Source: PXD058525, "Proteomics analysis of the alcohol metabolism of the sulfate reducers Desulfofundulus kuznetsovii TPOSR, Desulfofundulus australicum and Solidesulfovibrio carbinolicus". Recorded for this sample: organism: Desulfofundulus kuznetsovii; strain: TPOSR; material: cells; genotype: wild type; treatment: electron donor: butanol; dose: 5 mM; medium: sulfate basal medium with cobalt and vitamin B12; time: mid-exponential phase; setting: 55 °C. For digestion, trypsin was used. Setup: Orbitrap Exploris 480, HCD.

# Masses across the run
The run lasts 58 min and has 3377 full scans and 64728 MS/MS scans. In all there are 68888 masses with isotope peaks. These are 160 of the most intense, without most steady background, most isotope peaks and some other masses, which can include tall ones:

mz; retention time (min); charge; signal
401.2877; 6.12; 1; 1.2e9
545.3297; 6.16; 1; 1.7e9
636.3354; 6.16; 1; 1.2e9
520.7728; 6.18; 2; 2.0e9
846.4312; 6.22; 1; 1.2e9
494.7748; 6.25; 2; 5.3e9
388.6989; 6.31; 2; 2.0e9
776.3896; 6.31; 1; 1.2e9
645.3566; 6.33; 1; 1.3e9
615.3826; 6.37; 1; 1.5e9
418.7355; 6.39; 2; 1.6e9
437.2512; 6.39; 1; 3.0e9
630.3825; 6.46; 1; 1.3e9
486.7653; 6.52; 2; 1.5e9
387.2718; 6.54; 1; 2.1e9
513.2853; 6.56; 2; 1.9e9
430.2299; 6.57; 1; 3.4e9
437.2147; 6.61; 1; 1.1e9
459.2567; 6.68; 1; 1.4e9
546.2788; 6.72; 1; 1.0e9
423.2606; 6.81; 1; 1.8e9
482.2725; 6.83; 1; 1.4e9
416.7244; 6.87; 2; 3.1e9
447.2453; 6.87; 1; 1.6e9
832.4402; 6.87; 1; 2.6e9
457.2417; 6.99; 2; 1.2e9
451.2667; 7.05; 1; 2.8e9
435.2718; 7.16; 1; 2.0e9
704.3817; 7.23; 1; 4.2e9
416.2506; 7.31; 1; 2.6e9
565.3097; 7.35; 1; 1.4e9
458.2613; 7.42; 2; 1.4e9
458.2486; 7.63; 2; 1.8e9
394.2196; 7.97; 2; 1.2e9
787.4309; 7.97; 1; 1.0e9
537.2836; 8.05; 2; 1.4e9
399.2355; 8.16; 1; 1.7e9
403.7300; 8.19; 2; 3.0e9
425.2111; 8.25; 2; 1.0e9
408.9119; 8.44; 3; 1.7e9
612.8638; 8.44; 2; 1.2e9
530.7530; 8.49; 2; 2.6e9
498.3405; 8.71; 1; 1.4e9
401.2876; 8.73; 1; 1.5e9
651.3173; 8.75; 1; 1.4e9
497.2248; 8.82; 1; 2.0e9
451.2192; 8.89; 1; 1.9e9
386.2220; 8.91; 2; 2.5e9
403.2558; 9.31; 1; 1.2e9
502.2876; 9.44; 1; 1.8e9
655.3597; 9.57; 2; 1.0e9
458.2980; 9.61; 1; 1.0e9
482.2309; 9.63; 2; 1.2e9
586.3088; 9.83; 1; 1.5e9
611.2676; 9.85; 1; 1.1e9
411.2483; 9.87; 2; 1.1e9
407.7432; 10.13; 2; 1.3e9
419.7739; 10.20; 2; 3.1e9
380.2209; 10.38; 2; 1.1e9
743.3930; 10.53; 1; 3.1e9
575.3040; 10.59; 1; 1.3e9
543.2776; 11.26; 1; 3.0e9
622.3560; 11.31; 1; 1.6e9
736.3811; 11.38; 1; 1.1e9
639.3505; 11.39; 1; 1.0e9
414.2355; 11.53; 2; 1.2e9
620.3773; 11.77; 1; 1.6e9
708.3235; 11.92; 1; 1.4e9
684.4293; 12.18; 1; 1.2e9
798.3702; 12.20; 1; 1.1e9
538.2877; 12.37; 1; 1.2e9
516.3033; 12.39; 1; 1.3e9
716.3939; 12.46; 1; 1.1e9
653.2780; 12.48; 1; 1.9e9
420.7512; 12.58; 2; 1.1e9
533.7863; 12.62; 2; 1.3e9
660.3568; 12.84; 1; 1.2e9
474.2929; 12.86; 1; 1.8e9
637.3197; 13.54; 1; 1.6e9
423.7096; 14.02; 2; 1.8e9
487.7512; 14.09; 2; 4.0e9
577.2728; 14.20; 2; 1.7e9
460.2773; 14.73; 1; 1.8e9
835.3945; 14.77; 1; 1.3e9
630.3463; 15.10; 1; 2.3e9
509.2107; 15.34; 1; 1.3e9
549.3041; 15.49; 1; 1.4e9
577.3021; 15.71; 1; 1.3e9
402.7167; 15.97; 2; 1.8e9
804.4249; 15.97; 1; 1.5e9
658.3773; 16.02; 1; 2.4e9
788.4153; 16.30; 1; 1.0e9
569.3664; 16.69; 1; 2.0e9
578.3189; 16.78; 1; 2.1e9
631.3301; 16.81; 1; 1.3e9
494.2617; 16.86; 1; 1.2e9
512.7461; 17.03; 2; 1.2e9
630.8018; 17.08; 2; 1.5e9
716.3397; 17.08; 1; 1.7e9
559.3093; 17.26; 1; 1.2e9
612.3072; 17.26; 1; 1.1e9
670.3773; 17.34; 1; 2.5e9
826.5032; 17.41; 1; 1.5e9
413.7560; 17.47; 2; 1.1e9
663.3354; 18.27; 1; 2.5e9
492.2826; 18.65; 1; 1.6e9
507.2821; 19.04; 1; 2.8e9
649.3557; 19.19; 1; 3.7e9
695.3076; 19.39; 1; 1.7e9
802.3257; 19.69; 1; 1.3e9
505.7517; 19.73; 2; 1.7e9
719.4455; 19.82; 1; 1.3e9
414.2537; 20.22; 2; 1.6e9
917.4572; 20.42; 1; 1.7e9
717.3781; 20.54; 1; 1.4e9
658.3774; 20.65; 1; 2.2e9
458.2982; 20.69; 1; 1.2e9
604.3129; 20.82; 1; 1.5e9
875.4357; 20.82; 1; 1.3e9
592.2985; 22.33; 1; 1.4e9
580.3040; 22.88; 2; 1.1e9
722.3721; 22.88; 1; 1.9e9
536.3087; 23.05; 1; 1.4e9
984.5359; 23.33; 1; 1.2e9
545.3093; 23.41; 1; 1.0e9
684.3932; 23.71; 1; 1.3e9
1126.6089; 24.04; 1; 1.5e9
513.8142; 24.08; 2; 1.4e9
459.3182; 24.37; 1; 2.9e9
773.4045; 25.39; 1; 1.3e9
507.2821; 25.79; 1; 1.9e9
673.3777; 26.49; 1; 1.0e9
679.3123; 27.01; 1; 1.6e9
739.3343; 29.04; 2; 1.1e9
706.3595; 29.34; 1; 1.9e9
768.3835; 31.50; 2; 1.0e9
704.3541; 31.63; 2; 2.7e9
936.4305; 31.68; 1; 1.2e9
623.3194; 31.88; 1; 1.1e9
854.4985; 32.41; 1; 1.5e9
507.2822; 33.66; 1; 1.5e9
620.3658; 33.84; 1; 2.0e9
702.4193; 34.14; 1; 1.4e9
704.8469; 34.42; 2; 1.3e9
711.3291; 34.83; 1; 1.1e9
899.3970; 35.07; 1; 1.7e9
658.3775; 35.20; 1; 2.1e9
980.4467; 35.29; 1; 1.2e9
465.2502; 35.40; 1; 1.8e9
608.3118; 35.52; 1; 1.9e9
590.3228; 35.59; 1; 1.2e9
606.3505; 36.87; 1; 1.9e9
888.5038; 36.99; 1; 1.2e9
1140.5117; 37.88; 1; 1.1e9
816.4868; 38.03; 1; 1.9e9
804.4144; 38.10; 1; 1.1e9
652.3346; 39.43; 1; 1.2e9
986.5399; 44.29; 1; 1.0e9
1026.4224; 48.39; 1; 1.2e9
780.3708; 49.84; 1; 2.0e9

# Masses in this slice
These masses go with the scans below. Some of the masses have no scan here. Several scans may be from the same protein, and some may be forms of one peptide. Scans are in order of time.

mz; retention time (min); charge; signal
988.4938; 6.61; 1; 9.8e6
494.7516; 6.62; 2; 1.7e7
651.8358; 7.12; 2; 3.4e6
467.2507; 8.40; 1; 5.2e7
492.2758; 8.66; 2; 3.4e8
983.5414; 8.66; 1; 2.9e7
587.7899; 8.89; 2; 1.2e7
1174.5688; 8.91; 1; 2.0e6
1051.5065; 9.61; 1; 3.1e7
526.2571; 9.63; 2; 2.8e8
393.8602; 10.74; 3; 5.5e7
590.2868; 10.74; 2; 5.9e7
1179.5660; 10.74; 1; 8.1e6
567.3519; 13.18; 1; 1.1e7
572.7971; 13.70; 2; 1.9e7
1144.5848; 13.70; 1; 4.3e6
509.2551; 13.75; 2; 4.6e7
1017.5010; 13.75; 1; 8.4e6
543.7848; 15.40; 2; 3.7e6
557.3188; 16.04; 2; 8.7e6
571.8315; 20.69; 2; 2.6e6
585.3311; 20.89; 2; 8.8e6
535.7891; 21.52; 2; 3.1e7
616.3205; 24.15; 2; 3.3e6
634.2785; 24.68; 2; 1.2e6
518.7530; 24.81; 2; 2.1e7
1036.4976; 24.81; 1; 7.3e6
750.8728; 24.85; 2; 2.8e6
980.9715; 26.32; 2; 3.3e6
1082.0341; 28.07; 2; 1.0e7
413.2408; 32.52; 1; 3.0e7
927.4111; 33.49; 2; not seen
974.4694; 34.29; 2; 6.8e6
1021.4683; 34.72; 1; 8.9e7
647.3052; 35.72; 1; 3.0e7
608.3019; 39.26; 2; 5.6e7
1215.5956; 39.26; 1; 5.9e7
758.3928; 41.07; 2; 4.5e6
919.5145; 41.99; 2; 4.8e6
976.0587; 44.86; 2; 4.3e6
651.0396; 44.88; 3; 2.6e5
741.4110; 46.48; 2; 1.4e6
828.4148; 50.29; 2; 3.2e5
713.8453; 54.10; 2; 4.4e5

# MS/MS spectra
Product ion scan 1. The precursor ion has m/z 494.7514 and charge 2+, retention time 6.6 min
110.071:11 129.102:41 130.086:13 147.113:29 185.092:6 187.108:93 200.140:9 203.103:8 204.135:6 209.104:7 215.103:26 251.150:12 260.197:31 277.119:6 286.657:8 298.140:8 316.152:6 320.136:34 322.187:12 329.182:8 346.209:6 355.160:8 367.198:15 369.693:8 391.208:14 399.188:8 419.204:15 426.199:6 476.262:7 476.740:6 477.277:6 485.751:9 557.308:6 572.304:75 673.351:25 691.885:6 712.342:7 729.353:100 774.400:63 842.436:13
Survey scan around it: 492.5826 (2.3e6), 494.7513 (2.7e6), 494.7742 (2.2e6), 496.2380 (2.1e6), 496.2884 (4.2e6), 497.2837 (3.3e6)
Assignment: DVTTPEQAK - confident, 99%
Labelled peaks:
129.102,y1-H2O
130.086,y1-NH3
147.113,y1
185.092,int TT-H2O
187.108,a2
200.140,y2-H2O
203.103,int TT
215.103,b2
286.657,y5^2
298.140,b3-H2O
316.152,b3
329.182,y3-NH3
346.209,y3
355.160,int PEQ
399.188,b4-H2O
426.199,int PEQA
485.751,precursor-H2O^2
572.304,y5
673.351,y6
774.400,y7

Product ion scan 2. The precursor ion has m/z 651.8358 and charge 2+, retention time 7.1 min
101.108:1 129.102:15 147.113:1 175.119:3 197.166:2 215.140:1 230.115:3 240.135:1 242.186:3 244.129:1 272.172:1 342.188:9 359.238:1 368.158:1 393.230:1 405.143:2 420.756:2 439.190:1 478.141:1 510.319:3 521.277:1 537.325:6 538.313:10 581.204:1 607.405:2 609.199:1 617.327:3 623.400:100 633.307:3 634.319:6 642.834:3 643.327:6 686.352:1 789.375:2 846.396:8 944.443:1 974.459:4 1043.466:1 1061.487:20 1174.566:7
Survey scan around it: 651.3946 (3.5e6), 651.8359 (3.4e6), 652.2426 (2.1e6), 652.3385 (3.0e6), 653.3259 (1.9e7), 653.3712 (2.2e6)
Assignment: KLSQGGDEEALR - confident, 99%
Labelled peaks:
101.108,a1
175.119,y1
242.186,b2
359.238,y3
617.327,y5
642.834,precursor-H2O^2
643.327,precursor-NH3^2
686.352,b7
789.375,y7
846.396,y8
944.443,b9
974.459,y9
1043.466,y10-H2O
1061.487,y10
1174.566,y11

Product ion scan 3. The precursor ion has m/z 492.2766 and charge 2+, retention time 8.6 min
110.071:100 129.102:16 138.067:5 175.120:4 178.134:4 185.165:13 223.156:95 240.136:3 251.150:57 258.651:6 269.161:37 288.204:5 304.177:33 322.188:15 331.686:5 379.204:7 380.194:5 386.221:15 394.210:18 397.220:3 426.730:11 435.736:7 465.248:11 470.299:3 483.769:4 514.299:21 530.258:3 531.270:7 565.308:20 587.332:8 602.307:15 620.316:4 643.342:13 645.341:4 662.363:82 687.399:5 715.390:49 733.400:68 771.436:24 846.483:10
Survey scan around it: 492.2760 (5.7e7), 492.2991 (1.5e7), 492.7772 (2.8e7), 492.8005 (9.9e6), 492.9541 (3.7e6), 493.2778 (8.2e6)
Assignment: HIAPPAQHL - confident, 99%
Labelled peaks:
110.071,imm. H
223.156,a2
251.150,b2
258.651,b5^2
269.161,y2
304.177,b3-H2O
322.188,b3
331.686,y6^2
380.194,y3-NH3
394.210,int PPAQ
397.220,y3
426.730,b8^2
531.270,int PPAQH
565.308,y5
587.332,b6
645.341,y6-NH3
662.363,y6
687.399,a7
715.390,b7
733.400,y7
846.483,y8

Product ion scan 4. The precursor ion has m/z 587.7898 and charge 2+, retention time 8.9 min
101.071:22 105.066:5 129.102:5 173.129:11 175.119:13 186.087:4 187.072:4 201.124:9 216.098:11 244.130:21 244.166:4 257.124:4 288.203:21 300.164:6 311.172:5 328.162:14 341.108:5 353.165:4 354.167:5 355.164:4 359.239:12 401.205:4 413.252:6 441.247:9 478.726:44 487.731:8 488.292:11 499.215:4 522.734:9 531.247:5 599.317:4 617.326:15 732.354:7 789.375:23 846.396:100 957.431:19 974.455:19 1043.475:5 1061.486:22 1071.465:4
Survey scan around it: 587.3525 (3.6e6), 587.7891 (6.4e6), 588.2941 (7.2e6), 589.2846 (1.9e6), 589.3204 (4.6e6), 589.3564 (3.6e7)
Against scan 2, the neutral mass is about 128.09 Da lighter. The peaks in common include scan 2's y1, y3, y5, y7, y8, y9 and y10.
Assignment: LSQGGDEEALR - confident, 99%
Labelled peaks:
101.071,imm. Q
173.129,a2
175.119,y1
186.087,int QG
201.124,b2
216.098,int SQ
288.203,y2
300.164,y5-H2O^2
311.172,b3-H2O
359.239,y3
478.726,y9-H2O^2
487.731,y9^2
522.734,y10-NH3^2
531.247,y10^2
599.317,y5-H2O
617.326,y5
732.354,y6
789.375,y7
846.396,y8
957.431,y9-NH3
974.455,y9
1043.475,y10-H2O
1061.486,y10

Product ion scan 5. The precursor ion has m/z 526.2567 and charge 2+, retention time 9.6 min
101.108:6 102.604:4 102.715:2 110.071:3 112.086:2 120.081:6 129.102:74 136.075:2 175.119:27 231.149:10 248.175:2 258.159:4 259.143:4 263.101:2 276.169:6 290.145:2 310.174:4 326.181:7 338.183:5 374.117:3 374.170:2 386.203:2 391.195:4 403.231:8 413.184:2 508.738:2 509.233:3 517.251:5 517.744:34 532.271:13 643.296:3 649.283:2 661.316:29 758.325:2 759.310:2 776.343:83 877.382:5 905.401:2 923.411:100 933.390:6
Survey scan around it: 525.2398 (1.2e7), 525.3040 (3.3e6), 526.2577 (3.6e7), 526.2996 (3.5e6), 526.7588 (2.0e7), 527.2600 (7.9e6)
Assignment: KFDEELDR - confident, 99%
Labelled peaks:
101.108,a1
112.086,imm. R-NH3
120.081,imm. F
175.119,y1
248.175,a2
258.159,b2-H2O
259.143,b2-NH3
263.101,int FD
276.169,b2
290.145,y2
374.117,int DEE
374.170,b3-NH3
386.203,y3-NH3
391.195,b3
403.231,y3
517.251,precursor-H2O^2
517.744,precursor-NH3^2
532.271,y4
643.296,y5-H2O
649.283,b5
661.316,y5
758.325,y6-H2O
759.310,y6-NH3
776.343,y6
877.382,b7
905.401,y7-H2O
923.411,y7

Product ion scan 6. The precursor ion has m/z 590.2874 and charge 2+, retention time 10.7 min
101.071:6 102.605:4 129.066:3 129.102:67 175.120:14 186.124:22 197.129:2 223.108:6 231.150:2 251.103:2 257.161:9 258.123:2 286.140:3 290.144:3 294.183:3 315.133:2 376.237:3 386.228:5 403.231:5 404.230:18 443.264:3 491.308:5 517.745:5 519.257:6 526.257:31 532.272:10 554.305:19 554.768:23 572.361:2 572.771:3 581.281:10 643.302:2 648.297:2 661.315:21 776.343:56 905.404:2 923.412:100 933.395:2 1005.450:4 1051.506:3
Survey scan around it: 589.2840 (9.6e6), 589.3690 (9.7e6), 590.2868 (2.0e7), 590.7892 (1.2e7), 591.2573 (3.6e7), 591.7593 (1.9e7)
Compared with scan 5, the neutral mass is about 128.06 Da heavier. The peaks in common include that scan's y1, y2, y3, y4, y5, y6 and y7. Moved by the same mass: that scan's b2 to 404.230 (b4 here), b3 to 519.257 (b5 here), b7 to 1005.450 (b9 here).
Assignment: AGKFDEELDR - confident, 99%
Labelled peaks:
101.071,a2
129.066,b2
175.120,y1
186.124,int GK
257.161,b3
290.144,y2
376.237,a4
403.231,y3
404.230,b4
517.745,y8-NH3^2
519.257,b5
526.257,y8^2
532.272,y4
554.768,y9^2
581.281,precursor-H2O^2
643.302,y5-H2O
648.297,b6
661.315,y5
776.343,y6
905.404,y7-H2O
923.412,y7
1005.450,b9
1051.506,y8

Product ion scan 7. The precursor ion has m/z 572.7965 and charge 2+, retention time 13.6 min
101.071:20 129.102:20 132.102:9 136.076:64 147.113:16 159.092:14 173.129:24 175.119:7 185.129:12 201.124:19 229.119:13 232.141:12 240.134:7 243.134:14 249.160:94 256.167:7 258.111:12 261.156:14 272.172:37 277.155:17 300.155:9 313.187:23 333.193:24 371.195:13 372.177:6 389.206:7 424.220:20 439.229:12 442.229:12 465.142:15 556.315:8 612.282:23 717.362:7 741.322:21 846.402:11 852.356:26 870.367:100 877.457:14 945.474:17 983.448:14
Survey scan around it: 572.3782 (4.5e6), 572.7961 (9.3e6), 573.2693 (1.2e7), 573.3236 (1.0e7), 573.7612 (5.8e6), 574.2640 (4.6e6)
Assignment: TVVEEVTDPR - probable, 90%
Labelled peaks:
173.129,a2
175.119,y1
201.124,b2
272.172,y2

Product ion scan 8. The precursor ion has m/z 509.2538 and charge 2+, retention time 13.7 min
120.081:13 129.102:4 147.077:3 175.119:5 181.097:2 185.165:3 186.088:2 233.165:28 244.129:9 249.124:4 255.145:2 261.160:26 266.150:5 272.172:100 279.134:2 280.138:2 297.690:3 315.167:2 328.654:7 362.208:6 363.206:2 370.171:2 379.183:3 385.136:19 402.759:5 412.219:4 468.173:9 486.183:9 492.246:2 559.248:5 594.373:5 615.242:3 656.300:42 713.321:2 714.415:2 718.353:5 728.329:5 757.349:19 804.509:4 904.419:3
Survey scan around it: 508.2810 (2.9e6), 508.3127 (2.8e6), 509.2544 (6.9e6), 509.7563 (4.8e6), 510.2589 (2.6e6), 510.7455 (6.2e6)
Assignment: LFTPGDDPR - confident, 99%
Labelled peaks:
120.081,imm. F
175.119,y1
233.165,a2
249.124,int FT
255.145,y2-NH3
261.160,b2
272.172,y2
328.654,y6^2
362.208,b3
370.171,y3-NH3
385.136,int PGDD
559.248,y5
656.300,y6
728.329,b7-H2O
757.349,y7
904.419,y8

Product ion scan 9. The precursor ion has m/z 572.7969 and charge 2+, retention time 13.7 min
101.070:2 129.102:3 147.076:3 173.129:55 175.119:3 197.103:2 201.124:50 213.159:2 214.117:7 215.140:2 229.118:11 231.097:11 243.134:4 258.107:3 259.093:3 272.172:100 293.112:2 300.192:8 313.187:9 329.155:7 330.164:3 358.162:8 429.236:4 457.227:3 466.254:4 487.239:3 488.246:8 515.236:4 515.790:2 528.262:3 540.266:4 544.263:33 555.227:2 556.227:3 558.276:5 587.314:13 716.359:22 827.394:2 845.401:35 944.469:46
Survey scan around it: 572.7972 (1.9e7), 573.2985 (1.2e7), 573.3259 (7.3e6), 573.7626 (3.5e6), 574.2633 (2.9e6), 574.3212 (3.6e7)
The same precursor as scan 7 and at about the same time. Recurring here: scan 7's b2, y1 and y2.
Assignment: TVVEEVTDPR - confident, 99%
Labelled peaks:
173.129,a2
175.119,y1
201.124,b2
229.118,int VE
231.097,int EE-CO
259.093,int EE
272.172,y2
300.192,b3
330.164,int EVT
358.162,int VEE
429.236,b4
457.227,int VVEE
488.246,y4
540.266,b5-H2O
558.276,b5
587.314,y5
716.359,y6
827.394,y7-H2O
845.401,y7
944.469,y8

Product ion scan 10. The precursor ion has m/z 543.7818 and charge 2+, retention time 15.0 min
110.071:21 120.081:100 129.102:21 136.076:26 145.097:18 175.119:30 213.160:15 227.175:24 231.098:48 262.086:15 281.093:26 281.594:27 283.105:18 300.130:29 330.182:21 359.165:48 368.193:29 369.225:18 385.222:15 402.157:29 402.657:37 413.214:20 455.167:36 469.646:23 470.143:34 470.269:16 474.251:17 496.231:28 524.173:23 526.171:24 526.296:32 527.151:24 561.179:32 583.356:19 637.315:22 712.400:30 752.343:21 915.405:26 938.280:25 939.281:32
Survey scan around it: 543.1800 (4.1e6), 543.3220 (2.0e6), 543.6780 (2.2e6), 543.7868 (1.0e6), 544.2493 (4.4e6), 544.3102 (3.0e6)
Assignment: M(ox)NLEITPPR - probable, 90%
Labelled peaks:
175.119,y1
262.086,b2
369.225,y3
470.269,y4
583.356,y5
712.400,y6

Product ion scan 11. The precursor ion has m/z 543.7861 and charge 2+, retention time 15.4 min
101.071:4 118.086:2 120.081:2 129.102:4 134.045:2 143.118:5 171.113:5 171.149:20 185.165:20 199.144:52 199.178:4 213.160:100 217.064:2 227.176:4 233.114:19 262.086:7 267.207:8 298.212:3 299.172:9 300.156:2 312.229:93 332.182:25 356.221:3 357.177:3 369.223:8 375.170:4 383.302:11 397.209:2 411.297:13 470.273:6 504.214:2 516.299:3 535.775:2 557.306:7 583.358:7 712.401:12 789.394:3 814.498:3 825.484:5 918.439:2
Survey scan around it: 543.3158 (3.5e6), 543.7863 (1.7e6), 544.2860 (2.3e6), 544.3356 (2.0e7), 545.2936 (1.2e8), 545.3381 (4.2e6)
Same precursor as scan 10 and at about the same time. Shared peaks include that scan's b2, y3, y4, y5 and y6.
Assignment: M(ox)NLEITPPR - probable, 90%
Labelled peaks:
262.086,b2
369.223,y3
375.170,b3
470.273,y4
504.214,b4
583.358,y5
712.401,y6
825.484,y7

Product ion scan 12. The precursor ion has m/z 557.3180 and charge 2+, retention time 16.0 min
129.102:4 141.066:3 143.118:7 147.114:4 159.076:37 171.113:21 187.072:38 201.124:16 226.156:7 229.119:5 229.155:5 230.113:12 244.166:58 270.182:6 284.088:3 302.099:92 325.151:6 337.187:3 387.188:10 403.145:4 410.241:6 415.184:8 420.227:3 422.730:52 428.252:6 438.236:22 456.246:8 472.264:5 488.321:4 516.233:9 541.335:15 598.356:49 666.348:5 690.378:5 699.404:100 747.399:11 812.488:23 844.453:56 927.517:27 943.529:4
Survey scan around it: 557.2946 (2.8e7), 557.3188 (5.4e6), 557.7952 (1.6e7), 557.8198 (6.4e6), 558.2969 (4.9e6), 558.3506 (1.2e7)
Assignment: AVVPGSDVTIR - confident, 99%
Labelled peaks:
143.118,a2
171.113,b2
270.182,b3
422.730,y8^2
472.264,y9^2
488.321,y4
690.378,y6
747.399,y7
844.453,y8
943.529,y9

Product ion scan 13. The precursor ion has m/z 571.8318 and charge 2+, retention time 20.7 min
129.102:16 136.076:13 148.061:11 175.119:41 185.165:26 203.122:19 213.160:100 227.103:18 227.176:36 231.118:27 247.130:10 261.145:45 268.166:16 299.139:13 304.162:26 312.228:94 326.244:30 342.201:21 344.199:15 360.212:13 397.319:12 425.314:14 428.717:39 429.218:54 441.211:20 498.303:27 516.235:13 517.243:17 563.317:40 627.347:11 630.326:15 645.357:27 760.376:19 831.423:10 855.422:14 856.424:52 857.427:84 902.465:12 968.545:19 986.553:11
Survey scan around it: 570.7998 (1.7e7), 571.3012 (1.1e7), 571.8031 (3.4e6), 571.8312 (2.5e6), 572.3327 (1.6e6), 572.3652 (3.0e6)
Assignment: RLLDEIVER - confident, 99%
Labelled peaks:
175.119,y1
304.162,y2
342.201,int LLD
498.303,b4
563.317,precursor-NH3^2
627.347,b5
645.357,y5
968.545,b8
986.553,y8

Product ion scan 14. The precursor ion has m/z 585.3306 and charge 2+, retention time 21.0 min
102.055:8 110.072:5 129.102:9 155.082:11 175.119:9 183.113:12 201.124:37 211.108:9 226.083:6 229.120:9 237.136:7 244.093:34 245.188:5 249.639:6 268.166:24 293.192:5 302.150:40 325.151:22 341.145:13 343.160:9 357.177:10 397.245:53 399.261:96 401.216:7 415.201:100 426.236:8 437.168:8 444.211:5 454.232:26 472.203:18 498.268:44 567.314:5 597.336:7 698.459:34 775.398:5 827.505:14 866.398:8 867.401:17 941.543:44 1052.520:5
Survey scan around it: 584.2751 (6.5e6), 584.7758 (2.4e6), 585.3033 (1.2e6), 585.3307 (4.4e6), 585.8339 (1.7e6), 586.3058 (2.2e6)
Assignment: EVNEIPTVIR - probable, 90%
Labelled peaks:
102.055,a1
175.119,y1
201.124,a2
211.108,b2-H2O
229.120,b2
293.192,y5^2
325.151,b3-H2O
343.160,b3
357.177,int NEI
444.211,a4
454.232,int NEIP
472.203,b4
698.459,y6
827.505,y7
941.543,y8

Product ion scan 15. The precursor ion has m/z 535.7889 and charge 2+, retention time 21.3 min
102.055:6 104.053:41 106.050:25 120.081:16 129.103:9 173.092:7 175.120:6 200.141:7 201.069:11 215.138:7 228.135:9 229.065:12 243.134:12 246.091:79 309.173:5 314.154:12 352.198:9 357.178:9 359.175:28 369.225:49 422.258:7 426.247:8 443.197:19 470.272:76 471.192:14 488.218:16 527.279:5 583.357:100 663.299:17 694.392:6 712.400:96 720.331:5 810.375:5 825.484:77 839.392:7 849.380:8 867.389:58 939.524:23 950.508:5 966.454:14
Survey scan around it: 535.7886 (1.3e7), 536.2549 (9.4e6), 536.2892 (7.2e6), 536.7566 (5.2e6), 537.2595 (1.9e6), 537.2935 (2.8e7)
Compared with scan 10, this peptide measures about 15.99 Da lighter. Recurring here: scan 10's y1, y3, y4, y5 and y6.
Assignment: MNLEITPPR - confident, 99%
Labelled peaks:
102.055,imm. E
104.053,imm. M
175.120,y1
200.141,int NL-CO
215.138,int IT
228.135,int NL
229.065,b2-NH3
243.134,int LE
246.091,b2
352.198,y3-NH3
357.178,int NLE
359.175,b3
369.225,y3
470.272,y4
471.192,b4-NH3
488.218,b4
527.279,precursor-NH3^2
583.357,y5
694.392,y6-H2O
712.400,y6
825.484,y7
939.524,y8

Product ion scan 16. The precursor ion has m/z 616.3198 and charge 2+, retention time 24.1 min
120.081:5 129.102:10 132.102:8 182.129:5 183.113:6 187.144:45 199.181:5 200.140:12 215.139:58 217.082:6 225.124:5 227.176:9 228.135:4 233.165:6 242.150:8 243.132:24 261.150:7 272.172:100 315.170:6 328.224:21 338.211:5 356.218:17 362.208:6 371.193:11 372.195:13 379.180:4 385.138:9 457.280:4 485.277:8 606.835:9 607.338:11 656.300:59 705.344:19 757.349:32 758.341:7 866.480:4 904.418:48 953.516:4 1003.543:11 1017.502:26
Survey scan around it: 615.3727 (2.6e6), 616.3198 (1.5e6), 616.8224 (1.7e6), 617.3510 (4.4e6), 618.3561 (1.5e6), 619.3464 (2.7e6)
Against scan 8, the neutral mass is about 214.13 Da heavier. Recurring here: that scan's y2, y6, y7 and y8.
Assignment: TLLFTPGDDPR - confident, 99%
Labelled peaks:
120.081,imm. F
187.144,a2
199.181,int LL-CO
215.139,b2
227.176,int LL
272.172,y2
328.224,b3
362.208,int LFT
379.180,y7^2
385.138,int PGDD
457.280,b4-H2O
656.300,y6
757.349,y7
904.418,y8
1017.502,y9

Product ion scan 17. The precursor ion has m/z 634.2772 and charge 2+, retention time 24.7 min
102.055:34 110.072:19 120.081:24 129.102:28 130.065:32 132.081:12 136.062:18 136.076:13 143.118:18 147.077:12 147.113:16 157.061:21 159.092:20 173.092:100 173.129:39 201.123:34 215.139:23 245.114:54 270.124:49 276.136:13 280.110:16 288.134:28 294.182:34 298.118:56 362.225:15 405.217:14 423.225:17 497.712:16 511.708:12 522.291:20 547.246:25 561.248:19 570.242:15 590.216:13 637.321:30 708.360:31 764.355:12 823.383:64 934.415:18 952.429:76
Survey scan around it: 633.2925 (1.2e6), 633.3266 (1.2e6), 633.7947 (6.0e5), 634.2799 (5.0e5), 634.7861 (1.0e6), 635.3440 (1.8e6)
Assignment: EWEDADVEFK - confident, 99%
Labelled peaks:
102.055,a1
120.081,imm. F
129.102,y1-H2O
147.113,y1
159.092,imm. W
288.134,a2
294.182,y2
298.118,b2-H2O
405.217,y3-H2O
423.225,y3
522.291,y4
561.248,y9-NH3^2
637.321,y5
708.360,y6
823.383,y7
934.415,y8-H2O
952.429,y8

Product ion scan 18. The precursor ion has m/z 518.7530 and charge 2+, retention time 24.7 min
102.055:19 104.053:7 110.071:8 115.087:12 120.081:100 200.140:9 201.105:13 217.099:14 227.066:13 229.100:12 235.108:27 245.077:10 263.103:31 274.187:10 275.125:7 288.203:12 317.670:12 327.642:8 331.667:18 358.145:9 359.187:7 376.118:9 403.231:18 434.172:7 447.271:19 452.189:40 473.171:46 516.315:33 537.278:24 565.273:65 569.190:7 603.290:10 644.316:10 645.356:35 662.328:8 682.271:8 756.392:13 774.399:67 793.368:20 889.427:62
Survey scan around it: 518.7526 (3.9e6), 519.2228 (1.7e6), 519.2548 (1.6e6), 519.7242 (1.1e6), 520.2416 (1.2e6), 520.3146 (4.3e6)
Assignment: FDEELDRL - confident, 99%
Labelled peaks:
102.055,imm. E
120.081,imm. F
227.066,int DE-H2O
235.108,a2
245.077,int DE
263.103,b2
288.203,y2
403.231,y3
516.315,y4
645.356,y5
756.392,y6-H2O
774.399,y6
889.427,y7

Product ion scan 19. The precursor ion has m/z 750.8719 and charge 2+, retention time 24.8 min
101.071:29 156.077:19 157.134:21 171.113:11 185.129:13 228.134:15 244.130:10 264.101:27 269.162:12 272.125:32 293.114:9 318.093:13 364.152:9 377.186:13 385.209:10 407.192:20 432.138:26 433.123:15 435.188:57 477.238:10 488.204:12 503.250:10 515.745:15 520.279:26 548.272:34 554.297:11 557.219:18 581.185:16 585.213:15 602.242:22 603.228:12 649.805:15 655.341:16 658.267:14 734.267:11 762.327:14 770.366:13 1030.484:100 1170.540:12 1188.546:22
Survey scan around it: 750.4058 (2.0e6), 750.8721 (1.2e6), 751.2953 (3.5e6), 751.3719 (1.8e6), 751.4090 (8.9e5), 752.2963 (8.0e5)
Assignment: ALQGTPYDTGLDLH - confident, 99%
Labelled peaks:
101.071,imm. Q
156.077,y1
157.134,a2
185.129,b2
269.162,y2
515.745,y9^2
554.297,y5
649.805,y12-H2O^2
655.341,y6
770.366,y7
1030.484,y9
1170.540,y11-H2O
1188.546,y11

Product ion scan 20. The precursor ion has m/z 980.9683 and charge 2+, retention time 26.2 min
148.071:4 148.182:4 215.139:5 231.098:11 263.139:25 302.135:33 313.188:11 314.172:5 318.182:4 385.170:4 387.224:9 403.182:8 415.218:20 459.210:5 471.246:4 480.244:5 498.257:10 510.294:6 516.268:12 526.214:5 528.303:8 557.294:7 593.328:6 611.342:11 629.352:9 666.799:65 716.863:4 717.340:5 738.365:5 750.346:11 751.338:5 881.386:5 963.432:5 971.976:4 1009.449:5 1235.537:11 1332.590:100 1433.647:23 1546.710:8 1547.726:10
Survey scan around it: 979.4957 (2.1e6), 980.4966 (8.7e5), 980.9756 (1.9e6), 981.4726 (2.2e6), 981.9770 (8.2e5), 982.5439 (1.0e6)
Assignment: TEAILTPPEQMPGEEYR - confident, 99%
Labelled peaks:
215.139,int LT
231.098,b2
302.135,b3
314.172,int EAI
387.224,a4
415.218,b4
510.294,b5-H2O
528.303,b5
611.342,b6-H2O
629.352,b6
666.799,y11^2
750.346,y6
881.386,y7
1009.449,y8
1235.537,y10
1332.590,y11
1433.647,y12
1546.710,y13
1547.726,y13 13C

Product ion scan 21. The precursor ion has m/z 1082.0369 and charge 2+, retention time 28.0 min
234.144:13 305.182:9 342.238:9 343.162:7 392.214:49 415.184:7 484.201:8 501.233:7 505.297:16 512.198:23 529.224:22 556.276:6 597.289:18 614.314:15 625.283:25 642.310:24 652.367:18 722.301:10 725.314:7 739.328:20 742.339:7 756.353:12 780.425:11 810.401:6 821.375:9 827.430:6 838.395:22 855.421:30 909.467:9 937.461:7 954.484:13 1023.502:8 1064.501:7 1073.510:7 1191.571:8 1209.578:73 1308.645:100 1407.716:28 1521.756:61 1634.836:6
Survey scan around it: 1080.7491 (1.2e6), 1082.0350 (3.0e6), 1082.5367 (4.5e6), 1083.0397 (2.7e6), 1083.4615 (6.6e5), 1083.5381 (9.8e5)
Assignment: LGEDNINVVEGNEQFISASK - confident, 99%
Labelled peaks:
234.144,y2
305.182,y3
343.162,int DNI
392.214,y4
415.184,b4
501.233,a5
505.297,y5
512.198,b5-NH3
529.224,b5
614.314,a6
625.283,b6-NH3
642.310,b6
652.367,y6
739.328,b7-NH3
756.353,b7
780.425,y7
827.430,a8
838.395,b8-NH3
855.421,b8
909.467,y8
937.461,b9-NH3
954.484,b9
1023.502,y9
1073.510,precursor-NH3^2
1191.571,y11-H2O
1209.578,y11
1308.645,y12
1407.716,y13
1521.756,y14
1634.836,y15

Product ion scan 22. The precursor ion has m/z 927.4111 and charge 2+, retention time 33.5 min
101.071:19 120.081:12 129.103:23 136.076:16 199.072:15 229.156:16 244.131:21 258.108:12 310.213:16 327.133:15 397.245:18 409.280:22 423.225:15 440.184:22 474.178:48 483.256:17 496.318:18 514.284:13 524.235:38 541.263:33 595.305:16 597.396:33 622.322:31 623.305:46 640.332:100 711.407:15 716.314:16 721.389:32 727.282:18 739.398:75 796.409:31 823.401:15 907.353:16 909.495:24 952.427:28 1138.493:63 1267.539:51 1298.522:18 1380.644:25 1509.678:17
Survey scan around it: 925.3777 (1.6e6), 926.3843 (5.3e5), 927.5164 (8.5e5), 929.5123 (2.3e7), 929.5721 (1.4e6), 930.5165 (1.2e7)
Assignment: DTQELEWEDADVEFK - probable, 90%
Labelled peaks:
101.071,imm. Q
120.081,imm. F
129.103,y1-H2O
199.072,b2-H2O
327.133,b3-H2O
423.225,y3
474.178,b4
716.314,b6
952.427,y8
1138.493,y9
1267.539,y10
1380.644,y11
1509.678,y12

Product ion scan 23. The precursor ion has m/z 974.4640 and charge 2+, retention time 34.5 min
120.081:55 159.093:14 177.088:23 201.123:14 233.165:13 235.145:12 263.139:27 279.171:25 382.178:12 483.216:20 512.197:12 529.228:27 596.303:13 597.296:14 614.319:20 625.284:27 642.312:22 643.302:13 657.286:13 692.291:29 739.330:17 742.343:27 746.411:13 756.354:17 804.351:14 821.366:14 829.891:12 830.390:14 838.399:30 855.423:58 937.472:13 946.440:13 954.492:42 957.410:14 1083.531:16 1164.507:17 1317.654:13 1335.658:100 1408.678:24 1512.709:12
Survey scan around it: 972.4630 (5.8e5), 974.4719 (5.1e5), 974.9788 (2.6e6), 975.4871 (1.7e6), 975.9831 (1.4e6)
Relative to scan 21, this peptide measures about 215.15 Da lighter. The peaks in common include scan 21's b5, b6, b7, b8 and b9.
Assignment: LGEDNINVVEGNEQFISA - probable, 90%
Labelled peaks:
120.081,imm. F
177.088,y2
201.123,int IS
512.197,b5-NH3
529.228,b5
614.319,a6
625.284,b6-NH3
642.312,b6
739.330,b7-NH3
756.354,b7
838.399,b8-NH3
855.423,b8
937.472,b9-NH3
954.492,b9
1083.531,b10

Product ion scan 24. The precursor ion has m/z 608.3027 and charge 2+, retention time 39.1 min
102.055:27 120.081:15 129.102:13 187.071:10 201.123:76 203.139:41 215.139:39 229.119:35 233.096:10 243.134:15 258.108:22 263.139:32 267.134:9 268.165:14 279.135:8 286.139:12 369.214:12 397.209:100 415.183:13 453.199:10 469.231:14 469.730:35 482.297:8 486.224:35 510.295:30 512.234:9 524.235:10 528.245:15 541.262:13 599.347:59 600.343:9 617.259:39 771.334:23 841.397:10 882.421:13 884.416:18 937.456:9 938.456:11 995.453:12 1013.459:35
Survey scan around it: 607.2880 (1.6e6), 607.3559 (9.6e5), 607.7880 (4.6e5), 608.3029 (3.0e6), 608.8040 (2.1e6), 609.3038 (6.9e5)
Assignment: DLGEAMPGLEIA - confident, 99%
Labelled peaks:
102.055,imm. E
187.071,int GE
201.123,a2
203.139,y2
215.139,int LE-CO
229.119,b2
243.134,int LE
258.108,int GEA
268.165,int PGL
286.139,b3
397.209,int PGLE
415.183,b4
486.224,b5
510.295,int PGLEI
599.347,y6
617.259,b6
771.334,b8
884.416,b9
995.453,b10-H2O
1013.459,b10

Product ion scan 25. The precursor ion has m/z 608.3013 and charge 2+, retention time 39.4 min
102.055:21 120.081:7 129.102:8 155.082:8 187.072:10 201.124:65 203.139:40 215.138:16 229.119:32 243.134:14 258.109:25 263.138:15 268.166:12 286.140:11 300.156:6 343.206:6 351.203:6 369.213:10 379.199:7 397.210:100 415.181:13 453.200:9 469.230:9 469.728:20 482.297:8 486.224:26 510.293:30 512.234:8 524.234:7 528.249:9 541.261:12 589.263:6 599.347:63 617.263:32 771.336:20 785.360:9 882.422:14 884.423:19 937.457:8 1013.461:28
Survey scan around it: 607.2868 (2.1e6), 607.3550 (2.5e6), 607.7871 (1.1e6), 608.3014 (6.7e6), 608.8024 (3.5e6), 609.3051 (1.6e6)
Same precursor as scan 24 and at about the same time. Recurring here: scan 24's b4, b5, b6, b8, b9, b10, y2 and y6.
Assignment: DLGEAMPGLEIA - confident, 99%
Labelled peaks:
102.055,imm. E
155.082,int PG
187.072,int GE
201.124,a2
203.139,y2
215.138,int LE-CO
229.119,b2
243.134,int LE
258.109,int GEA
268.166,int PGL
286.140,b3
300.156,int LGE
397.210,int PGLE
415.181,b4
486.224,b5
510.293,int PGLEI
589.263,a6
599.347,y6
617.263,b6
771.336,b8
884.423,b9
1013.461,b10

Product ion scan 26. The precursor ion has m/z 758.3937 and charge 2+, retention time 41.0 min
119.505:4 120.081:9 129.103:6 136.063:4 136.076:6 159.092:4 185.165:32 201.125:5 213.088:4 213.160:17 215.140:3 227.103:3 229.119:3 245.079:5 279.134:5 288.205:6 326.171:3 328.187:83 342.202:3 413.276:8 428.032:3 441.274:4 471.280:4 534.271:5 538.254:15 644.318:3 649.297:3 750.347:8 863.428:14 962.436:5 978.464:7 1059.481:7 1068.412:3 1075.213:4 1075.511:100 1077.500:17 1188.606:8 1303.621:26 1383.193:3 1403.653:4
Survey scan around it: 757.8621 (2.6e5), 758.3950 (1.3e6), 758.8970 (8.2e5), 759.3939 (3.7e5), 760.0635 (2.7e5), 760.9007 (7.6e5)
Assignment: IVDLPDLTDMDRL - confident, 99%
Labelled peaks:
185.165,a2
201.125,int DL-CO
213.088,int PD
213.160,b2
215.140,int LT
229.119,int DL
288.205,y2
326.171,int DLP
328.187,b3
413.276,a4
441.274,b4
534.271,y4
538.254,y9^2
649.297,y5
750.347,y6
863.428,y7
978.464,y8
1075.511,y9
1188.606,y10
1303.621,y11

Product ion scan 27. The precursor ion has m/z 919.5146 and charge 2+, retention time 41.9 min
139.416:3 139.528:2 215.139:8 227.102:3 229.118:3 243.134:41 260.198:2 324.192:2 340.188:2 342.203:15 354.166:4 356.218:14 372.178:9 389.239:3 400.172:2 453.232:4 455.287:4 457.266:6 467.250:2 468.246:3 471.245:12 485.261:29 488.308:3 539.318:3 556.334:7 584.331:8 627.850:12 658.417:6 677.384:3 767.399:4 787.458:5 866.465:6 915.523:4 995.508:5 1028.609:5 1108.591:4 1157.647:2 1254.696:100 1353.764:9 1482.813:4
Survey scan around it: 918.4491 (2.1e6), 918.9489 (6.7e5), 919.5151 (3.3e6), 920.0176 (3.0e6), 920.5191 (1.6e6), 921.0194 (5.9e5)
Assignment: LELEVPELQEGLVELK - confident, 99%
Labelled peaks:
215.139,a2
227.102,int PE
229.118,int EV
243.134,b2
260.198,y2
324.192,int LEV-H2O
340.188,int PEL
342.203,int LEV
354.166,int ELE-H2O
356.218,b3
372.178,int ELE
389.239,y3
455.287,int LVEL
457.266,a4
467.250,b4-H2O
468.246,int PELQ
471.245,int ELEV
485.261,b4
488.308,y4
556.334,a5
584.331,b5
627.850,y11^2
658.417,y6
677.384,y12^2
787.458,y7
915.523,y8
1028.609,y9
1157.647,y10
1254.696,y11
1353.764,y12
1482.813,y13

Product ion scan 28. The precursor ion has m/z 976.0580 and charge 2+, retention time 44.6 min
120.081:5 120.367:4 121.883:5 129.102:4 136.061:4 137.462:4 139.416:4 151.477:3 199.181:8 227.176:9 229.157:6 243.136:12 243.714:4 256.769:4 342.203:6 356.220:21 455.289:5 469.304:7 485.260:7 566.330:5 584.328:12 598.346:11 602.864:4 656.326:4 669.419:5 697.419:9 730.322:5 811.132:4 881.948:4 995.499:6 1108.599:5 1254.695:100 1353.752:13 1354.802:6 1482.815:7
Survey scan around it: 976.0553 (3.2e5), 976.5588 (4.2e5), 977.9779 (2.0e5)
Relative to scan 27, this peptide measures about 113.09 Da heavier. Shared peaks include that scan's y11, y12 and y13. Moved by the same mass: scan 27's b2 to 356.220 (b3 here), b3 to 469.304 (b4 here), b4 to 598.346 (b5 here), b5 to 697.419 (b6 here).
Assignment: LLELEVPELQEGLVELK - probable, 90%
Labelled peaks:
129.102,y1-H2O
199.181,a2
227.176,b2
243.136,int LE
342.203,int LEV
356.220,b3
455.289,int LVEL
469.304,b4
485.260,int LELE
598.346,b5
669.419,a6
697.419,b6
1254.695,y11
1353.752,y12
1482.815,y13

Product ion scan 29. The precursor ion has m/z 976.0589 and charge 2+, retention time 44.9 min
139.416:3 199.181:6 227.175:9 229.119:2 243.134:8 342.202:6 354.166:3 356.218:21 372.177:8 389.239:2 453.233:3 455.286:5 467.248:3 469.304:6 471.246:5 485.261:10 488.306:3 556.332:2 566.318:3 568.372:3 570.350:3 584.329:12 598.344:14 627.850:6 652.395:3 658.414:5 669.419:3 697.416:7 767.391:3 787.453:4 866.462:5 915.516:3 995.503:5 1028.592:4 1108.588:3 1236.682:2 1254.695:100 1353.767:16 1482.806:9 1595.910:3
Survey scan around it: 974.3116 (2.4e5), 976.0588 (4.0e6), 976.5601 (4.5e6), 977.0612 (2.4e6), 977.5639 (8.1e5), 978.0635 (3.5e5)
The same precursor as scan 28 and at about the same time. Shared peaks include scan 28's b2, b3, b4, b5, b6, y11, y12 and y13.
Assignment: LLELEVPELQEGLVELK - confident, 99%
Labelled peaks:
199.181,a2
227.175,b2
229.119,int EV
243.134,int LE
342.202,int LEV
354.166,int ELE-H2O
356.218,b3
372.177,int ELE
389.239,y3
455.286,int LVEL
469.304,b4
471.246,int ELEV
485.261,int LELE
488.306,y4
570.350,a5
598.344,b5
627.850,y11^2
658.414,y6
669.419,a6
697.416,b6
787.453,y7
915.516,y8
1028.592,y9
1236.682,y11-H2O
1254.695,y11
1353.767,y12
1482.806,y13

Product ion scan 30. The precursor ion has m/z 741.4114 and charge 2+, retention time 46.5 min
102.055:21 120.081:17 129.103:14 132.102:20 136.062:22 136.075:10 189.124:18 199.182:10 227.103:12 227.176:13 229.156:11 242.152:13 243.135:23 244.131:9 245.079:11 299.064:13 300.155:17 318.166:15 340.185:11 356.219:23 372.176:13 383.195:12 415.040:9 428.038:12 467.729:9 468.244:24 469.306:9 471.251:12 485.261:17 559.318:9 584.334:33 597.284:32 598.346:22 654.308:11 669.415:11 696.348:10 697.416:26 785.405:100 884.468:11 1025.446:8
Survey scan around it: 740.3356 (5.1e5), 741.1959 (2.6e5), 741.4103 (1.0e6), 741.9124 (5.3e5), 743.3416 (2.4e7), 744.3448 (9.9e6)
Against scan 28, the neutral mass is about 469.29 Da lighter. The peaks in common include that scan's b2, b3, b4, b5 and b6. Shifted by that mass: scan 28's y11 to 785.405 (y7 here), y12 to 884.468 (y8 here).
Assignment: LLELEVPELQEGL - confident, 99%
Labelled peaks:
102.055,imm. E
132.102,y1
189.124,y2
199.182,a2
227.103,int PE
227.176,b2
242.152,int LQ
243.135,int LE
300.155,y3-H2O
318.166,y3
340.185,int PEL
356.219,b3
372.176,int ELE
468.244,int PELQ
469.306,b4
485.261,int LELE
598.346,b5
654.308,int PELQEG
697.416,b6
785.405,y7
884.468,y8

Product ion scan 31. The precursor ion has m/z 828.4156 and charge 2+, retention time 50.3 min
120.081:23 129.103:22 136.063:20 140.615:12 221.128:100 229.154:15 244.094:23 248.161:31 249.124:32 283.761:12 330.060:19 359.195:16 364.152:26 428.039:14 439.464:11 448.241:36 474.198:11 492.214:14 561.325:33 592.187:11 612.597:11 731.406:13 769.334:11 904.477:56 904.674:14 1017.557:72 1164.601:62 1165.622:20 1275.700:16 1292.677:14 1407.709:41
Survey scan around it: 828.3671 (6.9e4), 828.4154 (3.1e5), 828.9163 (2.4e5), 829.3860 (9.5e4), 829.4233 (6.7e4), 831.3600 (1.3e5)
Assignment: TFDQFIDEVLAETK - confident, 99%
Labelled peaks:
120.081,imm. F
129.103,y1-H2O
221.128,a2
244.094,int DQ
248.161,y2
249.124,b2
359.195,y3-H2O
364.152,b3
448.241,y4
474.198,b4-H2O
492.214,b4
561.325,y5
904.477,y8
1017.557,y9
1164.601,y10
1292.677,y11
1407.709,y12

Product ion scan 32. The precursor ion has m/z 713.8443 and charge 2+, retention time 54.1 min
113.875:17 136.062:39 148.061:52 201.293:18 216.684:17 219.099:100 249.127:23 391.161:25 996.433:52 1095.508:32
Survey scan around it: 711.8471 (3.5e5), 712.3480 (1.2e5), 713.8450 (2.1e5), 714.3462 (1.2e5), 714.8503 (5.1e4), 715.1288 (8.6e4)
Assignment: TFDQFIDEVLAE - probable, 90%
Labelled peaks:
148.061,y1
219.099,y2
249.127,b2
391.161,int FDQ
996.433,b8
1095.508,b9

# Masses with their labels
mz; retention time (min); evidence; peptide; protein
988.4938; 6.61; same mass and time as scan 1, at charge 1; DVTTPEQAK; pdxS
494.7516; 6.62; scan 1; DVTTPEQAK; pdxS
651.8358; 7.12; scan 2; KLSQGGDEEALR; Uncharacterized protein (A0A1M6ETY3)
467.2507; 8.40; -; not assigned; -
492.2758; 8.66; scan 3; HIAPPAQHL; 2Fe-2S iron-sulfur cluster binding domain-containing protein (A0A1M6L940)
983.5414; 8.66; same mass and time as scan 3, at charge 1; HIAPPAQHL; 2Fe-2S iron-sulfur cluster binding domain-containing protein (A0A1M6L940)
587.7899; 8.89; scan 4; LSQGGDEEALR; Uncharacterized protein (A0A1M6ETY3)
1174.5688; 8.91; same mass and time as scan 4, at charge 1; LSQGGDEEALR; Uncharacterized protein (A0A1M6ETY3)
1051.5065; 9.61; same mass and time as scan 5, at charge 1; KFDEELDR; 2Fe-2S iron-sulfur cluster binding domain-containing protein (A0A1M6L940)
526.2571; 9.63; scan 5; KFDEELDR; 2Fe-2S iron-sulfur cluster binding domain-containing protein (A0A1M6L940)
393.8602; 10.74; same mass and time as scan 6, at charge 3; AGKFDEELDR; 2Fe-2S iron-sulfur cluster binding domain-containing protein (A0A1M6L940)
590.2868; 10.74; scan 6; AGKFDEELDR; 2Fe-2S iron-sulfur cluster binding domain-containing protein (A0A1M6L940)
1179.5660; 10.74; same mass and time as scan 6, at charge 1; AGKFDEELDR; 2Fe-2S iron-sulfur cluster binding domain-containing protein (A0A1M6L940)
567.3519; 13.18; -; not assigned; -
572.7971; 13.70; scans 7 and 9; TVVEEVTDPR; nusA
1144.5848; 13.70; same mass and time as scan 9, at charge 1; TVVEEVTDPR; nusA
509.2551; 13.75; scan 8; LFTPGDDPR; Citrate lyase subunit beta / citryl-CoA lyase (A0A1M4T8Z6)
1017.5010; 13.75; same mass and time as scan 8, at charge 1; LFTPGDDPR; Citrate lyase subunit beta / citryl-CoA lyase (A0A1M4T8Z6)
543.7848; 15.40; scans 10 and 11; M(ox)NLEITPPR; aroA
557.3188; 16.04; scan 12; AVVPGSDVTIR; aroA
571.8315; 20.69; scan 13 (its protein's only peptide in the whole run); RLLDEIVER; Phosphate ABC transporter ATP-binding protein, PhoT family (A0A1M6CFW5) (rests on one peptide)
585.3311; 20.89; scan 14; EVNEIPTVIR; Uncharacterized protein (A0A1M6ETY3)
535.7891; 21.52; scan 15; MNLEITPPR; aroA
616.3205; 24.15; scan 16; TLLFTPGDDPR; Citrate lyase subunit beta / citryl-CoA lyase (A0A1M4T8Z6)
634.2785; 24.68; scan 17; EWEDADVEFK; Ribbon-helix-helix protein, CopG family (A0A6N7IQ77)
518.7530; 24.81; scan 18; FDEELDRL; 2Fe-2S iron-sulfur cluster binding domain-containing protein (A0A1M6L940)
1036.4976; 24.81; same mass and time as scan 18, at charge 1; FDEELDRL; 2Fe-2S iron-sulfur cluster binding domain-containing protein (A0A1M6L940)
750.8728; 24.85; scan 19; ALQGTPYDTGLDLH; Oxaloacetate decarboxylase, alpha subunit (A0A1M5CU02)
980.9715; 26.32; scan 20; TEAILTPPEQMPGEEYR; nusA
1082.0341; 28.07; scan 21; LGEDNINVVEGNEQFISASK; PRSS1 of Bos taurus, a contaminant
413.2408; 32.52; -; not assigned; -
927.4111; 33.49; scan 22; DTQELEWEDADVEFK; Ribbon-helix-helix protein, CopG family (A0A6N7IQ77)
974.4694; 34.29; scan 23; LGEDNINVVEGNEQFISA; PRSS1 of Bos taurus, a contaminant
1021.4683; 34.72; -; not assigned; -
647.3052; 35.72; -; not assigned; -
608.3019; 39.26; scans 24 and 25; DLGEAMPGLEIA; pdxS
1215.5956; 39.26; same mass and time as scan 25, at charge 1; DLGEAMPGLEIA; pdxS
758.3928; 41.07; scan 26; IVDLPDLTDMDRL; Ribbon-helix-helix protein, CopG family (A0A6N7IQ77)
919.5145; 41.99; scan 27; LELEVPELQEGLVELK; nusA
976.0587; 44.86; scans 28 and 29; LLELEVPELQEGLVELK; nusA
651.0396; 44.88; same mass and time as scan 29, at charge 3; LLELEVPELQEGLVELK; nusA
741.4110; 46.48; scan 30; LLELEVPELQEGL; nusA
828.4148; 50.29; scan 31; TFDQFIDEVLAETK; Uncharacterized protein (A0A1M6B2R5)
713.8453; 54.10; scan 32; TFDQFIDEVLAE; Uncharacterized protein (A0A1M6B2R5)

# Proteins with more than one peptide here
- Scans 1, 24 and 25: 2 peptides of Pyridoxal 5'-phosphate synthase subunit PdxS (pdxS, A0A1M6LG50, Desulfofundulus thermosubterraneus). These scans cover residues 24-32 and 270-281 of its 294 residues.
- Scans 2, 4 and 14: 3 peptides of Uncharacterized protein (SAMN02745219_01275, A0A1M6ETY3, Desulfofundulus thermosubterraneus). These scans cover residues 8-17 and 29-40 of its 187 residues.
- Scans 3, 5, 6 and 18: 4 peptides of 2Fe-2S iron-sulfur cluster binding domain-containing protein (SAMN02745219_03088, A0A1M6L940, Desulfofundulus thermosubterraneus). These scans cover residues 181-189 and 198-208 of its 227 residues.
- Scans 7, 9, 20, 27, 28, 29 and 30: 5 peptides of Transcription termination/antitermination protein NusA (nusA, A0A1M6B4K7, Desulfofundulus thermosubterraneus). These scans cover residues 63-72, 157-173 and 207-223 of its 361 residues.
- Scans 8 and 16: 2 peptides of Citrate lyase subunit beta / citryl-CoA lyase (SAMN02745218_00257, A0A1M4T8Z6, Desulfofundulus australicus). These scans cover residues 6-16 of its 290 residues.
- Scans 10, 11, 12 and 15: 2 peptides of 3-phosphoshikimate 1-carboxyvinyltransferase (aroA, A0A1M4VY68, Desulfofundulus australicus). These scans cover residues 1-9 and 246-256 of its 430 residues.
- Scans 17, 22 and 26: 3 peptides of Ribbon-helix-helix protein, CopG family (GFC01_05465, A0A6N7IQ77, Desulfofundulus thermobenzoicus). These scans cover residues 11-23 and 31-45 of its 89 residues.
- Scans 21 and 23: 2 peptides of Serine protease 1 (PRSS1, P00760, Bos taurus), a common contaminant. These scans cover residues 73-92 of its 246 residues.
- Scans 31 and 32: 2 peptides of Uncharacterized protein (SAMN02745219_00279, A0A1M6B2R5, Desulfofundulus thermosubterraneus). These scans cover residues 69-82 of its 223 residues.